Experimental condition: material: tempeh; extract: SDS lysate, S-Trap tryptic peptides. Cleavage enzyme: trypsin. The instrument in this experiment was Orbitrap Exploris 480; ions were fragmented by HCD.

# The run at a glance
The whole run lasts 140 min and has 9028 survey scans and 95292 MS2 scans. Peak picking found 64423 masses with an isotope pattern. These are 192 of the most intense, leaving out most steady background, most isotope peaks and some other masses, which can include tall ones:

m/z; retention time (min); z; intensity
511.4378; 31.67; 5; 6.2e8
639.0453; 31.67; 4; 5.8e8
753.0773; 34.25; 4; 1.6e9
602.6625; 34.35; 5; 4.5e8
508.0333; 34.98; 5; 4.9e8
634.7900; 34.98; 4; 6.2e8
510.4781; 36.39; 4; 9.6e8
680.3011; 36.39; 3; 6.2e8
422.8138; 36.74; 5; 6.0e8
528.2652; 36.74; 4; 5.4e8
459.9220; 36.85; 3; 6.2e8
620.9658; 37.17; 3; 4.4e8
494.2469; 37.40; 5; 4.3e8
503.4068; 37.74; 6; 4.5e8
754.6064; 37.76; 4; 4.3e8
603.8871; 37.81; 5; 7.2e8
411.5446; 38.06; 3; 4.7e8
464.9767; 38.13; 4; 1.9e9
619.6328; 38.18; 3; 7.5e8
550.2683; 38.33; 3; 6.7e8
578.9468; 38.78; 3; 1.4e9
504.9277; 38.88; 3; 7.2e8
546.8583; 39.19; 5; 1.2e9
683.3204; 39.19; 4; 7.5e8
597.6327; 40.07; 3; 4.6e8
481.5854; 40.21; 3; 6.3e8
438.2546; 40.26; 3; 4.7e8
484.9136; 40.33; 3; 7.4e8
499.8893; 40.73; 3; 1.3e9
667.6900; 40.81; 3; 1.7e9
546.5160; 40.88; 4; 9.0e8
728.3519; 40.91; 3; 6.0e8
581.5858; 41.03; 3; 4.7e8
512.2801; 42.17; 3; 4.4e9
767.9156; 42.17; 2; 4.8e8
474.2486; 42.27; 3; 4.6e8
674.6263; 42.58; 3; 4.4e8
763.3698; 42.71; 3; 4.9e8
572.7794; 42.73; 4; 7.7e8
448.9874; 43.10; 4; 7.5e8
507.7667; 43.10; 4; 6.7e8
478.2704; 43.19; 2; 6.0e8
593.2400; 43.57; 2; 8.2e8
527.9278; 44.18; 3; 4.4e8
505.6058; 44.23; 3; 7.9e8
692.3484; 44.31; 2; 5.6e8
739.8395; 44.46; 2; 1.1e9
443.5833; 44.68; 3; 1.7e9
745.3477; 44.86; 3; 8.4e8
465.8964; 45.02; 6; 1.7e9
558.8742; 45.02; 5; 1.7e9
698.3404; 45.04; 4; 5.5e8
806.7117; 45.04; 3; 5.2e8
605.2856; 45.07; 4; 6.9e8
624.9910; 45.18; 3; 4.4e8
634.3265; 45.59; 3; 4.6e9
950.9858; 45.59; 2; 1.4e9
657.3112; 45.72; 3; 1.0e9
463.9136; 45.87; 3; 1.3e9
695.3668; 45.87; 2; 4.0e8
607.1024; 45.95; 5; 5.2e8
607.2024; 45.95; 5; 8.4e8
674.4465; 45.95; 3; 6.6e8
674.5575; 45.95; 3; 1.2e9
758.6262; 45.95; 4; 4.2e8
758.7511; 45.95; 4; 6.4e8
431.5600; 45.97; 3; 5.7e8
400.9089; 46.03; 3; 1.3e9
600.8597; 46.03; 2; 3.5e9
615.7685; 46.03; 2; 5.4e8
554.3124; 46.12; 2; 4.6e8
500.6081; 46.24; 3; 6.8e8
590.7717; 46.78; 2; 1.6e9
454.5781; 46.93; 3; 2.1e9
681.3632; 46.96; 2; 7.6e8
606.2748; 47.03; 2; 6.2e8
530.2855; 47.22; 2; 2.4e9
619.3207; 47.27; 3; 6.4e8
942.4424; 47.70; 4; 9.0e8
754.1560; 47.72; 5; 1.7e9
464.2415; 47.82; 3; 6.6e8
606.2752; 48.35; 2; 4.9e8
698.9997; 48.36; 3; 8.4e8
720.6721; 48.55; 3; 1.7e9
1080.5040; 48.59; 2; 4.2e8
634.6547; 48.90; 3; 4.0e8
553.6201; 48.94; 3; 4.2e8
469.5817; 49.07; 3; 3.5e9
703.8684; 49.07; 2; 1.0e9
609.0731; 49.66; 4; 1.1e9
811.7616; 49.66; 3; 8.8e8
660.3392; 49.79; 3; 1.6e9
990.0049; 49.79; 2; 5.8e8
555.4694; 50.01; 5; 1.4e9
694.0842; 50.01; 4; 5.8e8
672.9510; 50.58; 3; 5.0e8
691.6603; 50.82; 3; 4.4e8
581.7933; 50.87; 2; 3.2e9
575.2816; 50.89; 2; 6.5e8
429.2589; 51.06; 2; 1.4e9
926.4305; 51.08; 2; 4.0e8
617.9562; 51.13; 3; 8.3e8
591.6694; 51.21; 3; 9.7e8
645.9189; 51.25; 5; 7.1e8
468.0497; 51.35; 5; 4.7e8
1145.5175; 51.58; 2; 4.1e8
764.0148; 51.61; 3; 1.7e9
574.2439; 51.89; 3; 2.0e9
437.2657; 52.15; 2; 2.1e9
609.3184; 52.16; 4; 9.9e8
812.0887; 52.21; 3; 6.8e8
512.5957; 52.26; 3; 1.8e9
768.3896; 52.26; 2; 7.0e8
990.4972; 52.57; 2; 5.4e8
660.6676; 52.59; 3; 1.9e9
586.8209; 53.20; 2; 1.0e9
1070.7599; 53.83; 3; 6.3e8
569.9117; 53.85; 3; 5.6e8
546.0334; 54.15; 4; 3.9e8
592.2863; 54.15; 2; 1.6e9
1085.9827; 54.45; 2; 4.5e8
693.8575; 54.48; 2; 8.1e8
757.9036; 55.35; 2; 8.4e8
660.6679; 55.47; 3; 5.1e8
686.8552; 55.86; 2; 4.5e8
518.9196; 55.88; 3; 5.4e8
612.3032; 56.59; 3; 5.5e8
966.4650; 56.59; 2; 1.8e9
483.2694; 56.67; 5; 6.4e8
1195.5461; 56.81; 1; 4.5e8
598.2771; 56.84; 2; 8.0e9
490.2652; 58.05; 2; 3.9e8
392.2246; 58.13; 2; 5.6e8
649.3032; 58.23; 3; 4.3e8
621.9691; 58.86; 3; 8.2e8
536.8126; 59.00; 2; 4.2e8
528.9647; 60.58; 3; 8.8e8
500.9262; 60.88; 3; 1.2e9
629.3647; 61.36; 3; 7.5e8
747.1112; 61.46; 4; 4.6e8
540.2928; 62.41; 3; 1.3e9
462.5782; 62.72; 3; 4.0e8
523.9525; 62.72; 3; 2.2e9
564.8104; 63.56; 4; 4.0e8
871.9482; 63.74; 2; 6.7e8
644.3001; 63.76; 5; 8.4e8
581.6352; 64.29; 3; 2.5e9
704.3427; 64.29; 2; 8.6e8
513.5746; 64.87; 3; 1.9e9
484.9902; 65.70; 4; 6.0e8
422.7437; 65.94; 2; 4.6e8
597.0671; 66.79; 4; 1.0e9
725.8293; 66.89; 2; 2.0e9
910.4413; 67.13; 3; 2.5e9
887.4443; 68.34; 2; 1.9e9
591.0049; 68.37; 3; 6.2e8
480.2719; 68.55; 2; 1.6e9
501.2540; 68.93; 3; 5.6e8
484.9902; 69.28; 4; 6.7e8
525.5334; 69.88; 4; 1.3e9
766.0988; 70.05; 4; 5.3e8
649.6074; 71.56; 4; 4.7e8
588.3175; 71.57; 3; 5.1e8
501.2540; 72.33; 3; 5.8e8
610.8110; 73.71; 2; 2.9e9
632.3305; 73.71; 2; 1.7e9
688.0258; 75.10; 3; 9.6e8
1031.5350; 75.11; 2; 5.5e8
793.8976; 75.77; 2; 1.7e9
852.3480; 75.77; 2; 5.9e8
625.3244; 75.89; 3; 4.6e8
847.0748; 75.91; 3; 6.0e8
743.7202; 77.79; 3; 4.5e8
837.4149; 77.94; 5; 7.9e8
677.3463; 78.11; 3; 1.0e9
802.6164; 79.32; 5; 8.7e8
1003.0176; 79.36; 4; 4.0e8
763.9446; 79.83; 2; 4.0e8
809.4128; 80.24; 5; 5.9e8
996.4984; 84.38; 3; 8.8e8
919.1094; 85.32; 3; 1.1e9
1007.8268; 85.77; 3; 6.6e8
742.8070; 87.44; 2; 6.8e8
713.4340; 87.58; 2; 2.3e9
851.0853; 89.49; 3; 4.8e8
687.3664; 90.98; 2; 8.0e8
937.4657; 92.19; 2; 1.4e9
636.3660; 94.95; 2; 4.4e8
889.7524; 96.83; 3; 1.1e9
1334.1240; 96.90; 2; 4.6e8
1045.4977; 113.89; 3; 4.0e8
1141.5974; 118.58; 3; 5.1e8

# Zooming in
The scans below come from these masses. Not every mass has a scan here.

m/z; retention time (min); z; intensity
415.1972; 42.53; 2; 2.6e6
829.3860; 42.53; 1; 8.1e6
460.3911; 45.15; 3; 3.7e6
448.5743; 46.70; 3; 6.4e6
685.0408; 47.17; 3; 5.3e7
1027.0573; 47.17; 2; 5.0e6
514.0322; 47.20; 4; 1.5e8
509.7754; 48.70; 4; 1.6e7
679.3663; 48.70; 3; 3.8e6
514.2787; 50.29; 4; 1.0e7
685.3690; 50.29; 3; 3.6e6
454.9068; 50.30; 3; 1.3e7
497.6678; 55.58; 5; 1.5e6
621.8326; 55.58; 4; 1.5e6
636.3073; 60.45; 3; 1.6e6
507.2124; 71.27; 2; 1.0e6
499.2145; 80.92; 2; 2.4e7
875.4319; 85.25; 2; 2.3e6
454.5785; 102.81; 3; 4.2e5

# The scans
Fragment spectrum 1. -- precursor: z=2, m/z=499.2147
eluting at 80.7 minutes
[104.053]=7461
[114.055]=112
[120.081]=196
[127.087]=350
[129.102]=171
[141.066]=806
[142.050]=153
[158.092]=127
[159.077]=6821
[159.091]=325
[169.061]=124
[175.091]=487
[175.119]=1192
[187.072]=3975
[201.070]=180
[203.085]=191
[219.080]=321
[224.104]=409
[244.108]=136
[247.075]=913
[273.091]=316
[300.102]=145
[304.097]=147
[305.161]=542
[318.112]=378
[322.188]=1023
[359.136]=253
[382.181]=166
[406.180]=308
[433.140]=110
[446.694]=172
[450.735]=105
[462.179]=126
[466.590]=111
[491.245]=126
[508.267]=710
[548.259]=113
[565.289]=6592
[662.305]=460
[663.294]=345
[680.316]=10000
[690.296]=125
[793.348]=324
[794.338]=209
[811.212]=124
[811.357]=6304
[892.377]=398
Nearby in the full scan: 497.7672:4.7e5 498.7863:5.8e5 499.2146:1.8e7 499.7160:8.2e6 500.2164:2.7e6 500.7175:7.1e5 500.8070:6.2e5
Sequence: DAMDGWFR (99%)
Ions assigned:
  175.119 y(1)
  322.188 y(2)
  508.267 y(3)
  565.289 y(4)
  680.316 y(5)
  811.357 y(6)
  406.180 y(6) 2+
  187.072 b(2)
  318.112 b(3)
  433.140 b(4)
  158.092 y(1)-NH3
  305.161 y(2)-NH3
  491.245 y(3)-NH3
  548.259 y(4)-NH3
  662.305 y(5)-H2O
  663.294 y(5)-NH3
  793.348 y(6)-H2O
  794.338 y(6)-NH3
  169.061 b(2)-H2O
  300.102 b(3)-H2O
  159.077 a(2)
  175.091 AM-CO internal
  203.085 AM internal
  219.080 MD-CO internal
  244.108 GW internal
  247.075 MD internal
  304.097 MDG internal
  359.136 DGW internal
  104.053 immonium M
  120.081 immonium F
  159.091 immonium W

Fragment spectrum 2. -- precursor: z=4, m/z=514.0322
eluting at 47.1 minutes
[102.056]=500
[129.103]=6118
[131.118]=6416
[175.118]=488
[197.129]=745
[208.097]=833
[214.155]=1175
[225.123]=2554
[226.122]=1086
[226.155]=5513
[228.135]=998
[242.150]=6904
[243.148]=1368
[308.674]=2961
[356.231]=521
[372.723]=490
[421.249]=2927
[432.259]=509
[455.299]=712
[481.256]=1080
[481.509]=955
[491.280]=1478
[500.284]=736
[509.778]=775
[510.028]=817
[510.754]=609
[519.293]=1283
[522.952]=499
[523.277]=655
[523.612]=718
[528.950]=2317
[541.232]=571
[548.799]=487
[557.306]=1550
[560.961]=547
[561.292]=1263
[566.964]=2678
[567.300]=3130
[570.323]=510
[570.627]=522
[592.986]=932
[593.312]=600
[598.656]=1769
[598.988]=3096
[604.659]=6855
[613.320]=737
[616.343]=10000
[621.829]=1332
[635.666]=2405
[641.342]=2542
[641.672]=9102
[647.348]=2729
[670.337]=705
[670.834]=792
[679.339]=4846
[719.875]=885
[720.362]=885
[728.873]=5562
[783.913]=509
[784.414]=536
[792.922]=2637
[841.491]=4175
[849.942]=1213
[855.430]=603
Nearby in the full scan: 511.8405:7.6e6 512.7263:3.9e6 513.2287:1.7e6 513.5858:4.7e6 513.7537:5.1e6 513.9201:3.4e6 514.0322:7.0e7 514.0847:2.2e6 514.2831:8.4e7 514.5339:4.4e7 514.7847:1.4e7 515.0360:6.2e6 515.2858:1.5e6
Sequence: LQLNKVDENGTPKPSSLGR (99%)
Ions assigned:
  175.118 y(1)
  432.259 y(4)
  519.293 y(5)
  616.343 y(6)
  308.674 y(6) 2+
  372.723 y(7) 2+
  841.491 y(8)
  421.249 y(8) 2+
  500.284 y(10) 2+
  557.306 y(11) 2+
  621.829 y(12) 2+
  679.339 y(13) 2+
  728.873 y(14) 2+
  792.922 y(15) 2+
  528.950 y(15) 3+
  849.942 y(16) 2+
  566.964 y(16) 3+
  604.659 y(17) 3+
  647.348 y(18) 3+
  242.150 b(2)
  491.280 y(10)-H2O 2+
  613.320 y(12)-NH3 2+
  670.337 y(13)-H2O 2+
  719.875 y(14)-H2O 2+
  720.362 y(14)-NH3 2+
  783.913 y(15)-H2O 2+
  784.414 y(15)-NH3 2+
  225.123 b(2)-NH3
  214.155 a(2)
  509.778 precursor-NH3 4+
  226.155 PK internal
  228.135 LN internal
  356.231 LNK internal
  455.299 LNKV internal
  102.056 immonium E
  510.028 precursor-NH3 4+ isotope
  567.300 y(16) 3+ isotope
  670.834 y(13)-H2O 2+ isotope

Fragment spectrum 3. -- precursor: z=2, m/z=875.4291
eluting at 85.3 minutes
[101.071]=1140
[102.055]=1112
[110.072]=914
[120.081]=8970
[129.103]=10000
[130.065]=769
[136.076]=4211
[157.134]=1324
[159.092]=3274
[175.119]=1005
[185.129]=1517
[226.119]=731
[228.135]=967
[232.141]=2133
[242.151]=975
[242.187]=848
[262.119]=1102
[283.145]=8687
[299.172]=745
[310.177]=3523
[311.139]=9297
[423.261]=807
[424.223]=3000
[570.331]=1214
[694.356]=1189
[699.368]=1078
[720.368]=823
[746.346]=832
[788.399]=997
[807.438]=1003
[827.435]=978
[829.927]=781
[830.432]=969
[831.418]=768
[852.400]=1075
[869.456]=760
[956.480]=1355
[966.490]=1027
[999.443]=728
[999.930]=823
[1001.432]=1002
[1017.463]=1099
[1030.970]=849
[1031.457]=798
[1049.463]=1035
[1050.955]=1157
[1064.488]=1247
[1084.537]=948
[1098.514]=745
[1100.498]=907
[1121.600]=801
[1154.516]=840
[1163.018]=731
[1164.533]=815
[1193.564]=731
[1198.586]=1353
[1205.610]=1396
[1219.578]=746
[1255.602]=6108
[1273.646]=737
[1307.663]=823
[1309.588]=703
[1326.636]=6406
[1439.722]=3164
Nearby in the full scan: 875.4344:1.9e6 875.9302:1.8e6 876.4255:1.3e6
Sequence: FYLAGNQEQEFLKY (99%)
Ions assigned:
  310.177 y(2)
  423.261 y(3)
  570.331 y(4)
  699.368 y(5)
  827.435 y(6)
  956.480 y(7)
  1084.537 y(8)
  1198.586 y(9)
  1255.602 y(10)
  1326.636 y(11)
  1439.722 y(12)
  720.368 y(12) 2+
  311.139 b(2)
  424.223 b(3)
  1309.588 b(11)-H2O
  283.145 a(2)
  157.134 LA-CO internal
  185.129 LA internal
  242.151 LAG internal
  242.187 LK internal
  101.071 immonium Q
  102.055 immonium E
  120.081 immonium F
  136.076 immonium Y

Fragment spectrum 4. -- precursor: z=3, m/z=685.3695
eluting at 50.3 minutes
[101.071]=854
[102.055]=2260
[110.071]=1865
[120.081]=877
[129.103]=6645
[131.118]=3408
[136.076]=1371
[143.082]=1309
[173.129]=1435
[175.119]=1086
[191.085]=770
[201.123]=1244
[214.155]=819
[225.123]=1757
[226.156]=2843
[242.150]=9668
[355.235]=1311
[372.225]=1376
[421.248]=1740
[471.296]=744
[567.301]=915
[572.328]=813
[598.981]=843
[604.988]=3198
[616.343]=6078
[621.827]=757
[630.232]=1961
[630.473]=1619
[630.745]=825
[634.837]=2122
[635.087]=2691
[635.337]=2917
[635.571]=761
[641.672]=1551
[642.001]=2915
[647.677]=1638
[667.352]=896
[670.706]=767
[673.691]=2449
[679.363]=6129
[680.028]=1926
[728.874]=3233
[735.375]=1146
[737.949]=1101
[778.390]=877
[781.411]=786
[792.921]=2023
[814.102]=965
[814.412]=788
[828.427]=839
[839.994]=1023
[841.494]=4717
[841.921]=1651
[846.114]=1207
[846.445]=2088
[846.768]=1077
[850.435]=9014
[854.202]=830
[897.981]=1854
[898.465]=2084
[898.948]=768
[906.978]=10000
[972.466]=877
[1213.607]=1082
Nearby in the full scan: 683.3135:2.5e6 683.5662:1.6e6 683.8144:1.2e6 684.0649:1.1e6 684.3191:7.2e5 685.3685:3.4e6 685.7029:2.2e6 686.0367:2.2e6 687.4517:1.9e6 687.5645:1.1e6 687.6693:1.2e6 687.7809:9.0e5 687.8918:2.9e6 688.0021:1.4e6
Compared with scan 2, this peptide measures about 0.99 Da heavier. Recurring here: that scan's b(2), y(1), y(6), y(8), y(8) 2+, y(12) 2+, y(14) 2+ and y(15) 2+. Shifted by that mass, divided by the ion's charge: scan 2's y(16) 2+ to 850.435, y(17) 3+ to 604.988, y(18) 3+ to 647.677.
Sequence: LQLN(deam)KVDENGTPKPSSLGR (90%)
Ions assigned:
  175.119 y(1)
  616.343 y(6)
  841.494 y(8)
  421.248 y(8) 2+
  621.827 y(12) 2+
  728.874 y(14) 2+
  792.921 y(15) 2+
  850.435 y(16) 2+
  906.978 y(17) 2+
  604.988 y(17) 3+
  647.677 y(18) 3+
  242.150 b(2)
  355.235 b(3)
  1213.607 b(11)
  841.921 y(16)-NH3 2+
  897.981 y(17)-H2O 2+
  898.465 y(17)-NH3 2+
  225.123 b(2)-NH3
  214.155 a(2)
  679.363 precursor-H2O 3+
  173.129 SL-CO internal
  201.123 SL internal
  226.156 PK internal
  101.071 immonium Q
  102.055 immonium E

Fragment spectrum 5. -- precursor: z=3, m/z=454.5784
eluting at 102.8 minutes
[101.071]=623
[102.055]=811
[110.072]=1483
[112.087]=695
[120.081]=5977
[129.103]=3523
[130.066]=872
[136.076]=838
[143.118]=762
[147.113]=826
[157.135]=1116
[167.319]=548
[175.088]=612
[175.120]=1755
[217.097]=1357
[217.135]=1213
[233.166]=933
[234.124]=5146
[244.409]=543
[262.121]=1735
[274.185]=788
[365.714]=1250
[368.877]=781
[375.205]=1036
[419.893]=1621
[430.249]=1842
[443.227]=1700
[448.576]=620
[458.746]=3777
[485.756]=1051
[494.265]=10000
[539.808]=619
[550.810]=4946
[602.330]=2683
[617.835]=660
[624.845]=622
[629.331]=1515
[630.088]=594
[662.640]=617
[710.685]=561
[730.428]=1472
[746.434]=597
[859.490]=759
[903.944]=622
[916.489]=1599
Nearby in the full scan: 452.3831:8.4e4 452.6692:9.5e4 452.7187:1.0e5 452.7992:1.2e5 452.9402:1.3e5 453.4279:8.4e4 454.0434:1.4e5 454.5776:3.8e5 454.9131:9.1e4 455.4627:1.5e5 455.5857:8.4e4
Sequence: NFLAGEKDNVVR (99%)
Ions assigned:
  175.120 y(1)
  274.185 y(2)
  602.330 y(5)
  730.428 y(6)
  365.714 y(6) 2+
  916.489 y(8)
  458.746 y(8) 2+
  494.265 y(9) 2+
  550.810 y(10) 2+
  262.121 b(2)
  375.205 b(3)
  485.756 y(9)-NH3 2+
  234.124 a(2)
  448.576 precursor-H2O 3+
  102.055 immonium E
  112.087 immonium R-NH3
  120.081 immonium F

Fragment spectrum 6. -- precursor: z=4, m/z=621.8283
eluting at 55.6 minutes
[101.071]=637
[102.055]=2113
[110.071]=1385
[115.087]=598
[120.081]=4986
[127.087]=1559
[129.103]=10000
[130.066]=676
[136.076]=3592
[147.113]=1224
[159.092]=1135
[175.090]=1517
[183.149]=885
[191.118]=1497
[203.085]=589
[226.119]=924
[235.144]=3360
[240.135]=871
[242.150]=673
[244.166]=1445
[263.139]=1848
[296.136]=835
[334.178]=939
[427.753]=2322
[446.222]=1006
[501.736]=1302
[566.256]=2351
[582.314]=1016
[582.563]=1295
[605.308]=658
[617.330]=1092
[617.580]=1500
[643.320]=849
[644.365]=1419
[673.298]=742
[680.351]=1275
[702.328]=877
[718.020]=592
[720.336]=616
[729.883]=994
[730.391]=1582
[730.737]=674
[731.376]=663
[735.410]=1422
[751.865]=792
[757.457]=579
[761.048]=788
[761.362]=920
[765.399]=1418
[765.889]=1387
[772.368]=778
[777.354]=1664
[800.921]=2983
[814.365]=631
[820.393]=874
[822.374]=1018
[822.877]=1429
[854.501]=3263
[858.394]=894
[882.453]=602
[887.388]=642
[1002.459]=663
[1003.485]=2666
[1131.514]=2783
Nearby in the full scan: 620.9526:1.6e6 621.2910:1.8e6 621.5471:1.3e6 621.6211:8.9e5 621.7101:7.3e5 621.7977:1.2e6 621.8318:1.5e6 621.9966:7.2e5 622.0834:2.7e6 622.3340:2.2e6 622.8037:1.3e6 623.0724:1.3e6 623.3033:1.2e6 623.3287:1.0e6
Sequence: TGHTEFVDKTSEAVKPISLEAPK (99%)
Ions assigned:
  147.113 y(1)
  244.166 y(2)
  644.365 y(6)
  757.457 y(7)
  854.501 y(8)
  427.753 y(8) 2+
  735.410 y(14) 2+
  730.391 y(20) 3+
  582.314 y(21) 4+
  296.136 b(3)
  673.298 b(6)
  772.368 b(7)
  887.388 b(8)
  702.328 b(13) 2+
  751.865 b(14) 2+
  643.320 b(18) 3+
  129.103 y(1)-H2O
  617.330 precursor-H2O 4+
  617.580 precursor-NH3 4+
  102.055 immonium E
  110.071 immonium H
  120.081 immonium F
  582.563 y(21) 4+ isotope

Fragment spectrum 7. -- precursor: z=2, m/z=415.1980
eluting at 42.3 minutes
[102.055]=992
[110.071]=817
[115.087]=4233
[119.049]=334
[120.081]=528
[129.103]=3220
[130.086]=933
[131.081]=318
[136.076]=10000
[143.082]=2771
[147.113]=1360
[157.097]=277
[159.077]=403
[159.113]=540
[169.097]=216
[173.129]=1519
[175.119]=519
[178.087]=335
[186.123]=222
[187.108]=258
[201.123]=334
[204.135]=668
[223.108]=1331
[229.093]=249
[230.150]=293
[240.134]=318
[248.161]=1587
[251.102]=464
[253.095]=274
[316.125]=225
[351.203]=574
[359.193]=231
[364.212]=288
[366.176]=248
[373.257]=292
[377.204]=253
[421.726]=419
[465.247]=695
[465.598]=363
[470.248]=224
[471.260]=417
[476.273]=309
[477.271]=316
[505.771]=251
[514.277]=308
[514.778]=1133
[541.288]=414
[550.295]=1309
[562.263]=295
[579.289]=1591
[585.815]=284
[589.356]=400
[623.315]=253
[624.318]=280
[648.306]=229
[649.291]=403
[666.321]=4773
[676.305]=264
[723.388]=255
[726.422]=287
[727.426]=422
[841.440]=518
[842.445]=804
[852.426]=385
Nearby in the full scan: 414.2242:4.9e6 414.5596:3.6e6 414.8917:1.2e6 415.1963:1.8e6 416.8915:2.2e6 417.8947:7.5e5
Sequence: YSNNFGK (99%)
Ions assigned:
  147.113 y(1)
  204.135 y(2)
  351.203 y(3)
  465.247 y(4)
  579.289 y(5)
  666.321 y(6)
  251.102 b(2)
  129.103 y(1)-H2O
  130.086 y(1)-NH3
  186.123 y(2)-H2O
  187.108 y(2)-NH3
  562.263 y(5)-NH3
  648.306 y(6)-H2O
  649.291 y(6)-NH3
  223.108 a(2)
  229.093 NN internal
  316.125 SNN internal
  120.081 immonium F
  136.076 immonium Y

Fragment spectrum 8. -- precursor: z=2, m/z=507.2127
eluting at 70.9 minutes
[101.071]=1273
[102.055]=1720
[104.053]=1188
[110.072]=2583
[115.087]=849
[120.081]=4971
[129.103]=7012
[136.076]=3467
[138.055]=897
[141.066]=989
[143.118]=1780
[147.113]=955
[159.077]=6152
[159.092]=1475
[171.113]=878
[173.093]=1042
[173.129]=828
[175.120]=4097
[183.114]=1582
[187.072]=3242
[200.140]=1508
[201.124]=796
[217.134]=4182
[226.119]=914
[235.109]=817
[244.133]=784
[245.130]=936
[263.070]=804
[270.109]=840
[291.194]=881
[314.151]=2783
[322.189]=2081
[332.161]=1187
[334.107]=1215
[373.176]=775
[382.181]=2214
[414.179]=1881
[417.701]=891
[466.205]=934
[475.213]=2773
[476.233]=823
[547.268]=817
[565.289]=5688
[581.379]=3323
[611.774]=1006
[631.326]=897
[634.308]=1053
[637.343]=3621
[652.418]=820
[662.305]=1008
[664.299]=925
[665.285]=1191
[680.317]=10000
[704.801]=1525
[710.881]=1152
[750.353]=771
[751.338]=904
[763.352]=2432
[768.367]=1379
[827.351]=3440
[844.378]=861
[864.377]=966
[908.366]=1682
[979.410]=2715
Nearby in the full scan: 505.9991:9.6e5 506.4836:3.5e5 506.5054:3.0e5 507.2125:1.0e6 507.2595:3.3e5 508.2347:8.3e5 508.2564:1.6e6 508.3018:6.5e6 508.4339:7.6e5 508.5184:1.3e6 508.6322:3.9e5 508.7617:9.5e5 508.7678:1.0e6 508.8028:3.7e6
Against scan 1, the neutral mass is about 16.00 Da heavier. Recurring here: scan 1's b(2), y(1), y(2), y(4) and y(5). Moved by the same mass, divided by the ion's charge: that scan's b(3) to 334.107, y(6) to 827.351, y(6) 2+ to 414.179.
Sequence: DAM(ox)DGWFR (99%)
Ions assigned:
  175.120 y(1)
  322.189 y(2)
  565.289 y(4)
  680.317 y(5)
  827.351 y(6)
  414.179 y(6) 2+
  187.072 b(2)
  334.107 b(3)
  662.305 y(5)-H2O
  763.352 y(6)-CH4SO
  382.181 y(6)-CH4SO 2+
  270.109 b(3)-CH4SO
  159.077 a(2)
  475.213 precursor-CH4SO 2+
  104.053 immonium M
  120.081 immonium F
  159.092 immonium W

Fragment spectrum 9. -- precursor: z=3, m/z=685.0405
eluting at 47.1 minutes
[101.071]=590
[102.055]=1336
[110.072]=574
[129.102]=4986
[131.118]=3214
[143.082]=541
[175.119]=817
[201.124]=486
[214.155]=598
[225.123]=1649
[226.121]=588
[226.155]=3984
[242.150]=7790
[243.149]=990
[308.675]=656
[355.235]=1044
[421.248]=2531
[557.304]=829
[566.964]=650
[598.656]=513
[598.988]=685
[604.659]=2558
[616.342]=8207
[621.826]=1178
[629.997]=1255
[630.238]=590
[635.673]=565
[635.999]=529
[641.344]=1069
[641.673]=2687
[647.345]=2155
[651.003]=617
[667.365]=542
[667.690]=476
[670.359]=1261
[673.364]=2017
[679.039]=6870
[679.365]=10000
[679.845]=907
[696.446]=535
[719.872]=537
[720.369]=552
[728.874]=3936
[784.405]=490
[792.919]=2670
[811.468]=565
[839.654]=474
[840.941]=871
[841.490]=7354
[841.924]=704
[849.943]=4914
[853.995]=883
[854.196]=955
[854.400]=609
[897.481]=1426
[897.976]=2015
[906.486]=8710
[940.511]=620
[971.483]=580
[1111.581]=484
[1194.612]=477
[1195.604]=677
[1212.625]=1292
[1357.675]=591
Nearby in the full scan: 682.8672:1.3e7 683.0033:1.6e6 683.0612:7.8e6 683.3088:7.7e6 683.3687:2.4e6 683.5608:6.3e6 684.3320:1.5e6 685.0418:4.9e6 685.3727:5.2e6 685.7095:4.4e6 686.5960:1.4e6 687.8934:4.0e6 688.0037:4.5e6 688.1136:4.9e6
Same neutral mass as scan 2, in a different charge state and at about the same time. The peaks in common include scan 2's y(11) 2+, y(12) 2+, y(14) 2+, y(15) 2+, y(16) 2+, y(16) 3+, y(17) 3+ and y(18) 3+.
Sequence: LQLNKVDENGTPKPSSLGR (99%)
Ions assigned:
  175.119 y(1)
  616.342 y(6)
  308.675 y(6) 2+
  841.490 y(8)
  421.248 y(8) 2+
  557.304 y(11) 2+
  621.826 y(12) 2+
  1357.675 y(13)
  728.874 y(14) 2+
  792.919 y(15) 2+
  849.943 y(16) 2+
  566.964 y(16) 3+
  906.486 y(17) 2+
  604.659 y(17) 3+
  647.345 y(18) 3+
  242.150 b(2)
  355.235 b(3)
  696.446 b(6)
  811.468 b(7)
  940.511 b(8)
  1111.581 b(10)
  1212.625 b(11)
  719.872 y(14)-H2O 2+
  784.405 y(15)-NH3 2+
  840.941 y(16)-H2O 2+
  897.481 y(17)-H2O 2+
  897.976 y(17)-NH3 2+
  225.123 b(2)-NH3
  1194.612 b(11)-H2O
  1195.604 b(11)-NH3
  214.155 a(2)
  679.039 precursor-H2O 3+
  679.365 precursor-NH3 3+
  201.124 SL internal
  226.155 PK internal
  101.071 immonium Q
  102.055 immonium E
  720.369 y(14)-H2O 2+ isotope

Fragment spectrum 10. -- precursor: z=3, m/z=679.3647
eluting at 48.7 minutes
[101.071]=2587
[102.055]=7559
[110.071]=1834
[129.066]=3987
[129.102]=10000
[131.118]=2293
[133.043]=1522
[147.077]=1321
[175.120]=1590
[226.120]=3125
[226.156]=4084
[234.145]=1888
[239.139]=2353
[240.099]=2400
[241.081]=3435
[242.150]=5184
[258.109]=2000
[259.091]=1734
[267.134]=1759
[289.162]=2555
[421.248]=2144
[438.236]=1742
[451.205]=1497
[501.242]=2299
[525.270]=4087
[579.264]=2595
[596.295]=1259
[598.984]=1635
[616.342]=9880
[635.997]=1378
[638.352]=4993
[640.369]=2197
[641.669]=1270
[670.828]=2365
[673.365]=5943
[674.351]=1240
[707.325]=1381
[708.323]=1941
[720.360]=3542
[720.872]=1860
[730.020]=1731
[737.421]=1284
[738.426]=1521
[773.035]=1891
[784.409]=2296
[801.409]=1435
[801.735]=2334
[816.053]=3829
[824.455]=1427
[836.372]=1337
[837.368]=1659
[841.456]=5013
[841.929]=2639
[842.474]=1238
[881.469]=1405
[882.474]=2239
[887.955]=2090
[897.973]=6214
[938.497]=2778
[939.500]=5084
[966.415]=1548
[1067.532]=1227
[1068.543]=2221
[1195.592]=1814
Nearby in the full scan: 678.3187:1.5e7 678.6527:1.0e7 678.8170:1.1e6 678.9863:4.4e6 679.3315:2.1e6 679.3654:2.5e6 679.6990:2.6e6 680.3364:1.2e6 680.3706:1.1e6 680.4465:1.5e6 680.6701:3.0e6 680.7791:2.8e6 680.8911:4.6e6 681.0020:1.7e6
Sequence: LQLNKVDEN(-nh3)GTPKPSSLGR (35%)
Ions assigned:
  175.120 y(1)
  616.342 y(6)
  421.248 y(8) 2+
  670.828 y(13) 2+
  720.360 y(14) 2+
  784.409 y(15) 2+
  897.973 y(17) 2+
  598.984 y(17) 3+
  641.669 y(18) 3+
  242.150 b(2)
  1195.592 b(11)
  673.365 precursor-H2O 3+
  101.071 immonium Q
  102.055 immonium E

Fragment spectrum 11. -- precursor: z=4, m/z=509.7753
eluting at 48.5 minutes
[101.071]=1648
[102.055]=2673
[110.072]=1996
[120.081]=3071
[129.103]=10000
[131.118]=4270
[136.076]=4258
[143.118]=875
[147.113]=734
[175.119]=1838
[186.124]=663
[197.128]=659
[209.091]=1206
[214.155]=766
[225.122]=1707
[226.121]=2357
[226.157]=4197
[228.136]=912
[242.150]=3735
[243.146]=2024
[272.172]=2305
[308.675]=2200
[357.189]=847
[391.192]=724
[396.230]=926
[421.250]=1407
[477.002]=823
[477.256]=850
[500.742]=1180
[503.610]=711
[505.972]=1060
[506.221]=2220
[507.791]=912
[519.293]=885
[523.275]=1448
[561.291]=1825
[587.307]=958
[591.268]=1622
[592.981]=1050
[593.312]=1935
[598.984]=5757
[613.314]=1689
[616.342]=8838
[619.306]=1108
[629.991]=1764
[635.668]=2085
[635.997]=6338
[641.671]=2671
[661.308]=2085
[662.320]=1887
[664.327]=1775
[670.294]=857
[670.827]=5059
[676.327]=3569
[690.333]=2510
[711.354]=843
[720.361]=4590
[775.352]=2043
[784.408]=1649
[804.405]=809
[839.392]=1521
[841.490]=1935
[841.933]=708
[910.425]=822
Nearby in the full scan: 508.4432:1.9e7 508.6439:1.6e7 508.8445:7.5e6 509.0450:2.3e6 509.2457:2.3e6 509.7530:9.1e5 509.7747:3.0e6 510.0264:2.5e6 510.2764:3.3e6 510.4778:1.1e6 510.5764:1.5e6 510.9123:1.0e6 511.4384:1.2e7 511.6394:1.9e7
Relative to scan 9, this peptide measures about 17.03 Da lighter. Recurring here: scan 9's b(2), y(1), y(6), y(6) 2+, y(8) and y(8) 2+. Shifted by that mass, divided by the ion's charge: that scan's y(12) 2+ to 613.314, y(14) 2+ to 720.361, y(15) 2+ to 784.408, y(16) 3+ to 561.291, y(17) 3+ to 598.984.
Sequence: LQLNKVDEN(-nh3)GTPKPSSLGR (70%)
Ions assigned:
  175.119 y(1)
  519.293 y(5)
  616.342 y(6)
  308.675 y(6) 2+
  841.490 y(8)
  421.250 y(8) 2+
  613.314 y(12) 2+
  670.827 y(13) 2+
  720.361 y(14) 2+
  784.408 y(15) 2+
  523.275 y(15) 3+
  561.291 y(16) 3+
  598.984 y(17) 3+
  641.671 y(18) 3+
  242.150 b(2)
  662.320 y(13)-NH3 2+
  711.354 y(14)-H2O 2+
  225.122 b(2)-NH3
  214.155 a(2)
  101.071 immonium Q
  102.055 immonium E

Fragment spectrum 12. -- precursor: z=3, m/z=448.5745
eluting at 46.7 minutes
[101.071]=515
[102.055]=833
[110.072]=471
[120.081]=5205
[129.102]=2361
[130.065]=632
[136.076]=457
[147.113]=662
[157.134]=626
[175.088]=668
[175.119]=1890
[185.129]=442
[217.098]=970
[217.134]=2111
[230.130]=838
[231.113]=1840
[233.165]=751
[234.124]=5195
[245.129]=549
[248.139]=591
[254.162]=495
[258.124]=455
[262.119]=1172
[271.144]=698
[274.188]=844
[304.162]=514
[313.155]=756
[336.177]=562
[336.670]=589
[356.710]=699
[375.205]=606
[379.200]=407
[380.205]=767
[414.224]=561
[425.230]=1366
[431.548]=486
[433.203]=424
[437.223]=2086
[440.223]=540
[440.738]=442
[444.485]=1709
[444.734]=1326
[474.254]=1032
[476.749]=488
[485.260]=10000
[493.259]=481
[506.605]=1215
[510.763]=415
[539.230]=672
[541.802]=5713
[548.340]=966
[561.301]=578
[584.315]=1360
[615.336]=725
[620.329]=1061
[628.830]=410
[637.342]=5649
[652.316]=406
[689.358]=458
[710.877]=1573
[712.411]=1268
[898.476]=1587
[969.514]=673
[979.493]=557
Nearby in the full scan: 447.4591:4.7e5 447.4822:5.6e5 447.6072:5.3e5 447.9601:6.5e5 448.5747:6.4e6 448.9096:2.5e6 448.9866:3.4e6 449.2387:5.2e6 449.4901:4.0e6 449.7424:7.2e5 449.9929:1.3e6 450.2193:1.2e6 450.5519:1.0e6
Against scan 5, this peptide measures about 18.01 Da lighter. The peaks in common include scan 5's b(2), b(3), y(1) and y(2). Shifted by that mass, divided by the ion's charge: scan 5's y(5) to 584.315, y(6) to 712.411, y(6) 2+ to 356.710, y(8) to 898.476, y(9) 2+ to 485.260.
Sequence: NFLAGEKD(-h2o)NVVR (85%)
Ions assigned:
  175.119 y(1)
  274.188 y(2)
  584.315 y(5)
  712.411 y(6)
  356.710 y(6) 2+
  898.476 y(8)
  969.514 y(9)
  485.260 y(9) 2+
  541.802 y(10) 2+
  615.336 y(11) 2+
  262.119 b(2)
  375.205 b(3)
  440.738 y(8)-H2O 2+
  476.749 y(9)-NH3 2+
  234.124 a(2)
  157.134 LA-CO internal
  185.129 LA internal
  102.055 immonium E
  120.081 immonium F

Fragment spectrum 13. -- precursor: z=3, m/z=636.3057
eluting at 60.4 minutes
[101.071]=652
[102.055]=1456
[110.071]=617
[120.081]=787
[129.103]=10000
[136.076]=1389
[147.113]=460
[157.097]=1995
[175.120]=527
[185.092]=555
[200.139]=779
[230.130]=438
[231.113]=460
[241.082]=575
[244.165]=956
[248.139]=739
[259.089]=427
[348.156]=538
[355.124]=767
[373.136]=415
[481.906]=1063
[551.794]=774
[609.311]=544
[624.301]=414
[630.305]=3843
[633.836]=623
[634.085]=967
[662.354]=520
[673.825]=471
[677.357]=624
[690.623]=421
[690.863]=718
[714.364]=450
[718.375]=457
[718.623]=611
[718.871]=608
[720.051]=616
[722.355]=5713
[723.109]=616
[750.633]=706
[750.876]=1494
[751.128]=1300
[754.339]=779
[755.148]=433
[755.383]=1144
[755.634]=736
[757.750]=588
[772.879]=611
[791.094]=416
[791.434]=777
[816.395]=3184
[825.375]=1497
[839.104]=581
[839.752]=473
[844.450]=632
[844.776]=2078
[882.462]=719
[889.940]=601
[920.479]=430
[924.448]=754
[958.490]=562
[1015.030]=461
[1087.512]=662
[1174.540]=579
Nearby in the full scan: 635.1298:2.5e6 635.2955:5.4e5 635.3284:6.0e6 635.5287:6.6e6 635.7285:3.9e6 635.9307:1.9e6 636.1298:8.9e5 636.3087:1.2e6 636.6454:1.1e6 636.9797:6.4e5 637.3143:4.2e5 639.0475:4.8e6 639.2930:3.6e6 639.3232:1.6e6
Sequence: QFSTPEDMLAGTSNRPR (99%)
Ions assigned:
  175.120 y(1)
  551.794 y(10) 2+
  609.311 y(11) 2+
  673.825 y(12) 2+
  722.355 y(13) 2+
  772.879 y(14) 2+
  816.395 y(15) 2+
  101.071 a(1)
  248.139 a(2)
  630.305 precursor-H2O 3+
  102.055 immonium E
  120.081 immonium F

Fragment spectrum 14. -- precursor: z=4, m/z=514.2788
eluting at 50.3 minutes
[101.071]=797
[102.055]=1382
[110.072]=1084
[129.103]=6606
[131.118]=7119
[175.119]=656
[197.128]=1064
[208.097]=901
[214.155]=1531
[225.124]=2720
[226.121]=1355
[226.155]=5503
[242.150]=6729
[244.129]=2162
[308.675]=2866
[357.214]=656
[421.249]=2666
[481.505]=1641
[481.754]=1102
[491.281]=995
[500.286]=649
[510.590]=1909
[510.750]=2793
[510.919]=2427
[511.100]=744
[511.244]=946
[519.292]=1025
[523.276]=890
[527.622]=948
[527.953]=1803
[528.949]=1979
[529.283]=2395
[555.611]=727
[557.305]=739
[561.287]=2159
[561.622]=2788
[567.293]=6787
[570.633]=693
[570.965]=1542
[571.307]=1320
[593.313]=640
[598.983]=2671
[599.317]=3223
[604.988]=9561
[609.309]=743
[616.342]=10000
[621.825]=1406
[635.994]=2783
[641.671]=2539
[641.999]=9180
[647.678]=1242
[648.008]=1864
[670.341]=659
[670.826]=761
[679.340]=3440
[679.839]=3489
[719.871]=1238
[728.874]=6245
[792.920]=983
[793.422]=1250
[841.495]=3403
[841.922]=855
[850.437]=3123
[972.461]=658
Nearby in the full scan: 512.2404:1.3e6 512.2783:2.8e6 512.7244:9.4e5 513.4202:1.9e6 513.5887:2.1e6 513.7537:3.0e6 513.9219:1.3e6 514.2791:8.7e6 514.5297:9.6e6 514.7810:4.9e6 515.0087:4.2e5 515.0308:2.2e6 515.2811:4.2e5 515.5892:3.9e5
The same neutral mass as scan 4, at another charge and at about the same time. The peaks in common include that scan's y(8), y(8) 2+, y(12) 2+, y(14) 2+, y(15) 2+, y(16) 2+, y(17) 3+ and y(18) 3+.
Sequence: LQLN(deam)KVDENGTPKPSSLGR (95%)
Ions assigned:
  175.119 y(1)
  519.292 y(5)
  616.342 y(6)
  308.675 y(6) 2+
  841.495 y(8)
  421.249 y(8) 2+
  500.286 y(10) 2+
  557.305 y(11) 2+
  621.825 y(12) 2+
  679.340 y(13) 2+
  728.874 y(14) 2+
  792.920 y(15) 2+
  528.949 y(15) 3+
  850.437 y(16) 2+
  567.293 y(16) 3+
  604.988 y(17) 3+
  647.678 y(18) 3+
  242.150 b(2)
  570.633 b(16) 3+
  599.317 y(6)-NH3
  491.281 y(10)-H2O 2+
  670.341 y(13)-H2O 2+
  670.826 y(13)-NH3 2+
  841.922 y(16)-NH3 2+
  225.124 b(2)-NH3
  214.155 a(2)
  226.155 PK internal
  244.129 N(deam)K internal
  357.214 LN(deam)K internal
  101.071 immonium Q
  102.055 immonium E
  529.283 y(15) 3+ isotope
  648.008 y(18) 3+ isotope
  679.839 y(13) 2+ isotope
  793.422 y(15) 2+ isotope

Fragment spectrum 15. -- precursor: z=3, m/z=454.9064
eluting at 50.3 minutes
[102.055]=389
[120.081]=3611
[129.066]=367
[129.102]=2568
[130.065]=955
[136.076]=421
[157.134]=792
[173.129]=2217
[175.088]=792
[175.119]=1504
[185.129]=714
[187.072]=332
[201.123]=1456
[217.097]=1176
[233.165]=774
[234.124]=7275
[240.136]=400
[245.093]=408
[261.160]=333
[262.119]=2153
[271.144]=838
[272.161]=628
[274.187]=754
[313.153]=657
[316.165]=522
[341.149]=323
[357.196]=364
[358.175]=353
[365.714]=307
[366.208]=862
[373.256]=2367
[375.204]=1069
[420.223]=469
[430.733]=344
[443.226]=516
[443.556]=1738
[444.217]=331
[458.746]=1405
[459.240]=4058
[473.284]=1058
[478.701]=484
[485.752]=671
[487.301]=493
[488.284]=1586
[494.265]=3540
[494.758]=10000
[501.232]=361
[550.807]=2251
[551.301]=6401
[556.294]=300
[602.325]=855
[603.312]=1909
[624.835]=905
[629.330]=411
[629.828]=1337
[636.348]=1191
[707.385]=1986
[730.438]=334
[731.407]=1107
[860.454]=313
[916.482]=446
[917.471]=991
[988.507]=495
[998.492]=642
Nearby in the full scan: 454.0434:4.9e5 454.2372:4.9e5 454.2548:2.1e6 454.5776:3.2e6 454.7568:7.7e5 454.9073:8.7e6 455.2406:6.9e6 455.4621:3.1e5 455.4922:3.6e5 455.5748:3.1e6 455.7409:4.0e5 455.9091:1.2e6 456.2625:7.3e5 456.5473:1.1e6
Relative to scan 5, this peptide measures about 0.98 Da heavier. Recurring here: that scan's b(2), b(3), y(1) and y(2). Moved by the same mass, divided by the ion's charge: scan 5's y(5) to 603.312, y(6) to 731.407, y(6) 2+ to 366.208, y(8) to 917.471, y(8) 2+ to 459.240.
Sequence: NFLAGEKDN(deam)VVR (98%)
Ions assigned:
  175.119 y(1)
  274.187 y(2)
  373.256 y(3)
  488.284 y(4)
  603.312 y(5)
  731.407 y(6)
  366.208 y(6) 2+
  860.454 y(7)
  430.733 y(7) 2+
  917.471 y(8)
  459.240 y(8) 2+
  988.507 y(9)
  494.758 y(9) 2+
  551.301 y(10) 2+
  624.835 y(11) 2+
  262.119 b(2)
  375.204 b(3)
  485.752 y(9)-H2O 2+
  245.093 b(2)-NH3
  357.196 b(3)-H2O
  358.175 b(3)-NH3
  234.124 a(2)
  129.066 AG internal
  157.134 LA-CO internal
  185.129 LA internal
  187.072 GE internal
  233.165 FL-CO internal
  261.160 FL internal
  102.055 immonium E
  120.081 immonium F

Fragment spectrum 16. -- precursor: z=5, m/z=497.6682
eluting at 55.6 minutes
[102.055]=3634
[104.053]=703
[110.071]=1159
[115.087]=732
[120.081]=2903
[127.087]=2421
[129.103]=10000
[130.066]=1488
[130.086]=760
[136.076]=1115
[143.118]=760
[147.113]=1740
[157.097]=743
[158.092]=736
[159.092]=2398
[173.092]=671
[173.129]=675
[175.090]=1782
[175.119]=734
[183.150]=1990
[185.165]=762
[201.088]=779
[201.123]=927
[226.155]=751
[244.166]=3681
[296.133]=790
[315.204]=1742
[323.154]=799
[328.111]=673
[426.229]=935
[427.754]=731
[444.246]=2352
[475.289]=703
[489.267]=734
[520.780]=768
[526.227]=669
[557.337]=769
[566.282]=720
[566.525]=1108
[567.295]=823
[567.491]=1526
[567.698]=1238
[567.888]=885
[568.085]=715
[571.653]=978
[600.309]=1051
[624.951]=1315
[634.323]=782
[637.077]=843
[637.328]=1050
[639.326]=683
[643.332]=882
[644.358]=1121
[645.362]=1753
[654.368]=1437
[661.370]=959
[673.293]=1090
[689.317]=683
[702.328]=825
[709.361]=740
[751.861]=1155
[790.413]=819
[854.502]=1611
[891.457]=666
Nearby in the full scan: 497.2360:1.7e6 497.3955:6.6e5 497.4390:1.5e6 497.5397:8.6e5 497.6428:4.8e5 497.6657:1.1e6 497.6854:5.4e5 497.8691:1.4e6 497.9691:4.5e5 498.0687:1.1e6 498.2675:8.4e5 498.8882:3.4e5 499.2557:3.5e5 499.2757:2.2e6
Same neutral mass as scan 6, at another charge and at about the same time. The peaks in common include that scan's b(13) 2+, b(14) 2+, b(18) 3+, y(1), y(2), y(6), y(8) and y(8) 2+.
Sequence: TGHTEFVDKTSEAVKPISLEAPK (99%)
Ions assigned:
  147.113 y(1)
  244.166 y(2)
  315.204 y(3)
  444.246 y(4)
  557.337 y(5)
  644.358 y(6)
  854.502 y(8)
  427.754 y(8) 2+
  571.653 y(16) 3+
  296.133 b(3)
  526.227 b(5)
  673.293 b(6)
  702.328 b(13) 2+
  751.861 b(14) 2+
  643.332 b(18) 3+
  129.103 y(1)-H2O
  130.086 y(1)-NH3
  226.155 y(2)-H2O
  102.055 immonium E
  110.071 immonium H
  120.081 immonium F
Probable second peptide in the scan: AMETGKDGKEAAESWTEWAKEK, charge 5, m/z 497.24; its peaks: y(4) 475.289, y(5) 661.370, y(6) 790.413, y(7) 891.457

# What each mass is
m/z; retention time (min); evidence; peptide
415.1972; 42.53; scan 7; YSNNFGK
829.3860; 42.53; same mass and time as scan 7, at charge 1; YSNNFGK
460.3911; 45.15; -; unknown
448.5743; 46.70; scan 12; NFLAGEKD(-h2o)NVVR
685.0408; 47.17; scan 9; LQLNKVDENGTPKPSSLGR
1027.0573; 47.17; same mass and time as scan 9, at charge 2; LQLNKVDENGTPKPSSLGR
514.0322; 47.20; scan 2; LQLNKVDENGTPKPSSLGR
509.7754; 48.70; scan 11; LQLNKVDEN(-nh3)GTPKPSSLGR (uncertain)
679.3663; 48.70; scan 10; LQLNKVDEN(-nh3)GTPKPSSLGR (only a guess)
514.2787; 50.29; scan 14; LQLN(deam)KVDENGTPKPSSLGR
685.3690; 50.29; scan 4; LQLN(deam)KVDENGTPKPSSLGR
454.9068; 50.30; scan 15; NFLAGEKDN(deam)VVR
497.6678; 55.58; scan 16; TGHTEFVDKTSEAVKPISLEAPK
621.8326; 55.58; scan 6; TGHTEFVDKTSEAVKPISLEAPK
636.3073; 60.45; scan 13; QFSTPEDMLAGTSNRPR
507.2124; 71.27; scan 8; DAM(ox)DGWFR
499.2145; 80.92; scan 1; DAMDGWFR
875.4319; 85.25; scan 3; FYLAGNQEQEFLKY
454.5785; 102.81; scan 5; NFLAGEKDNVVR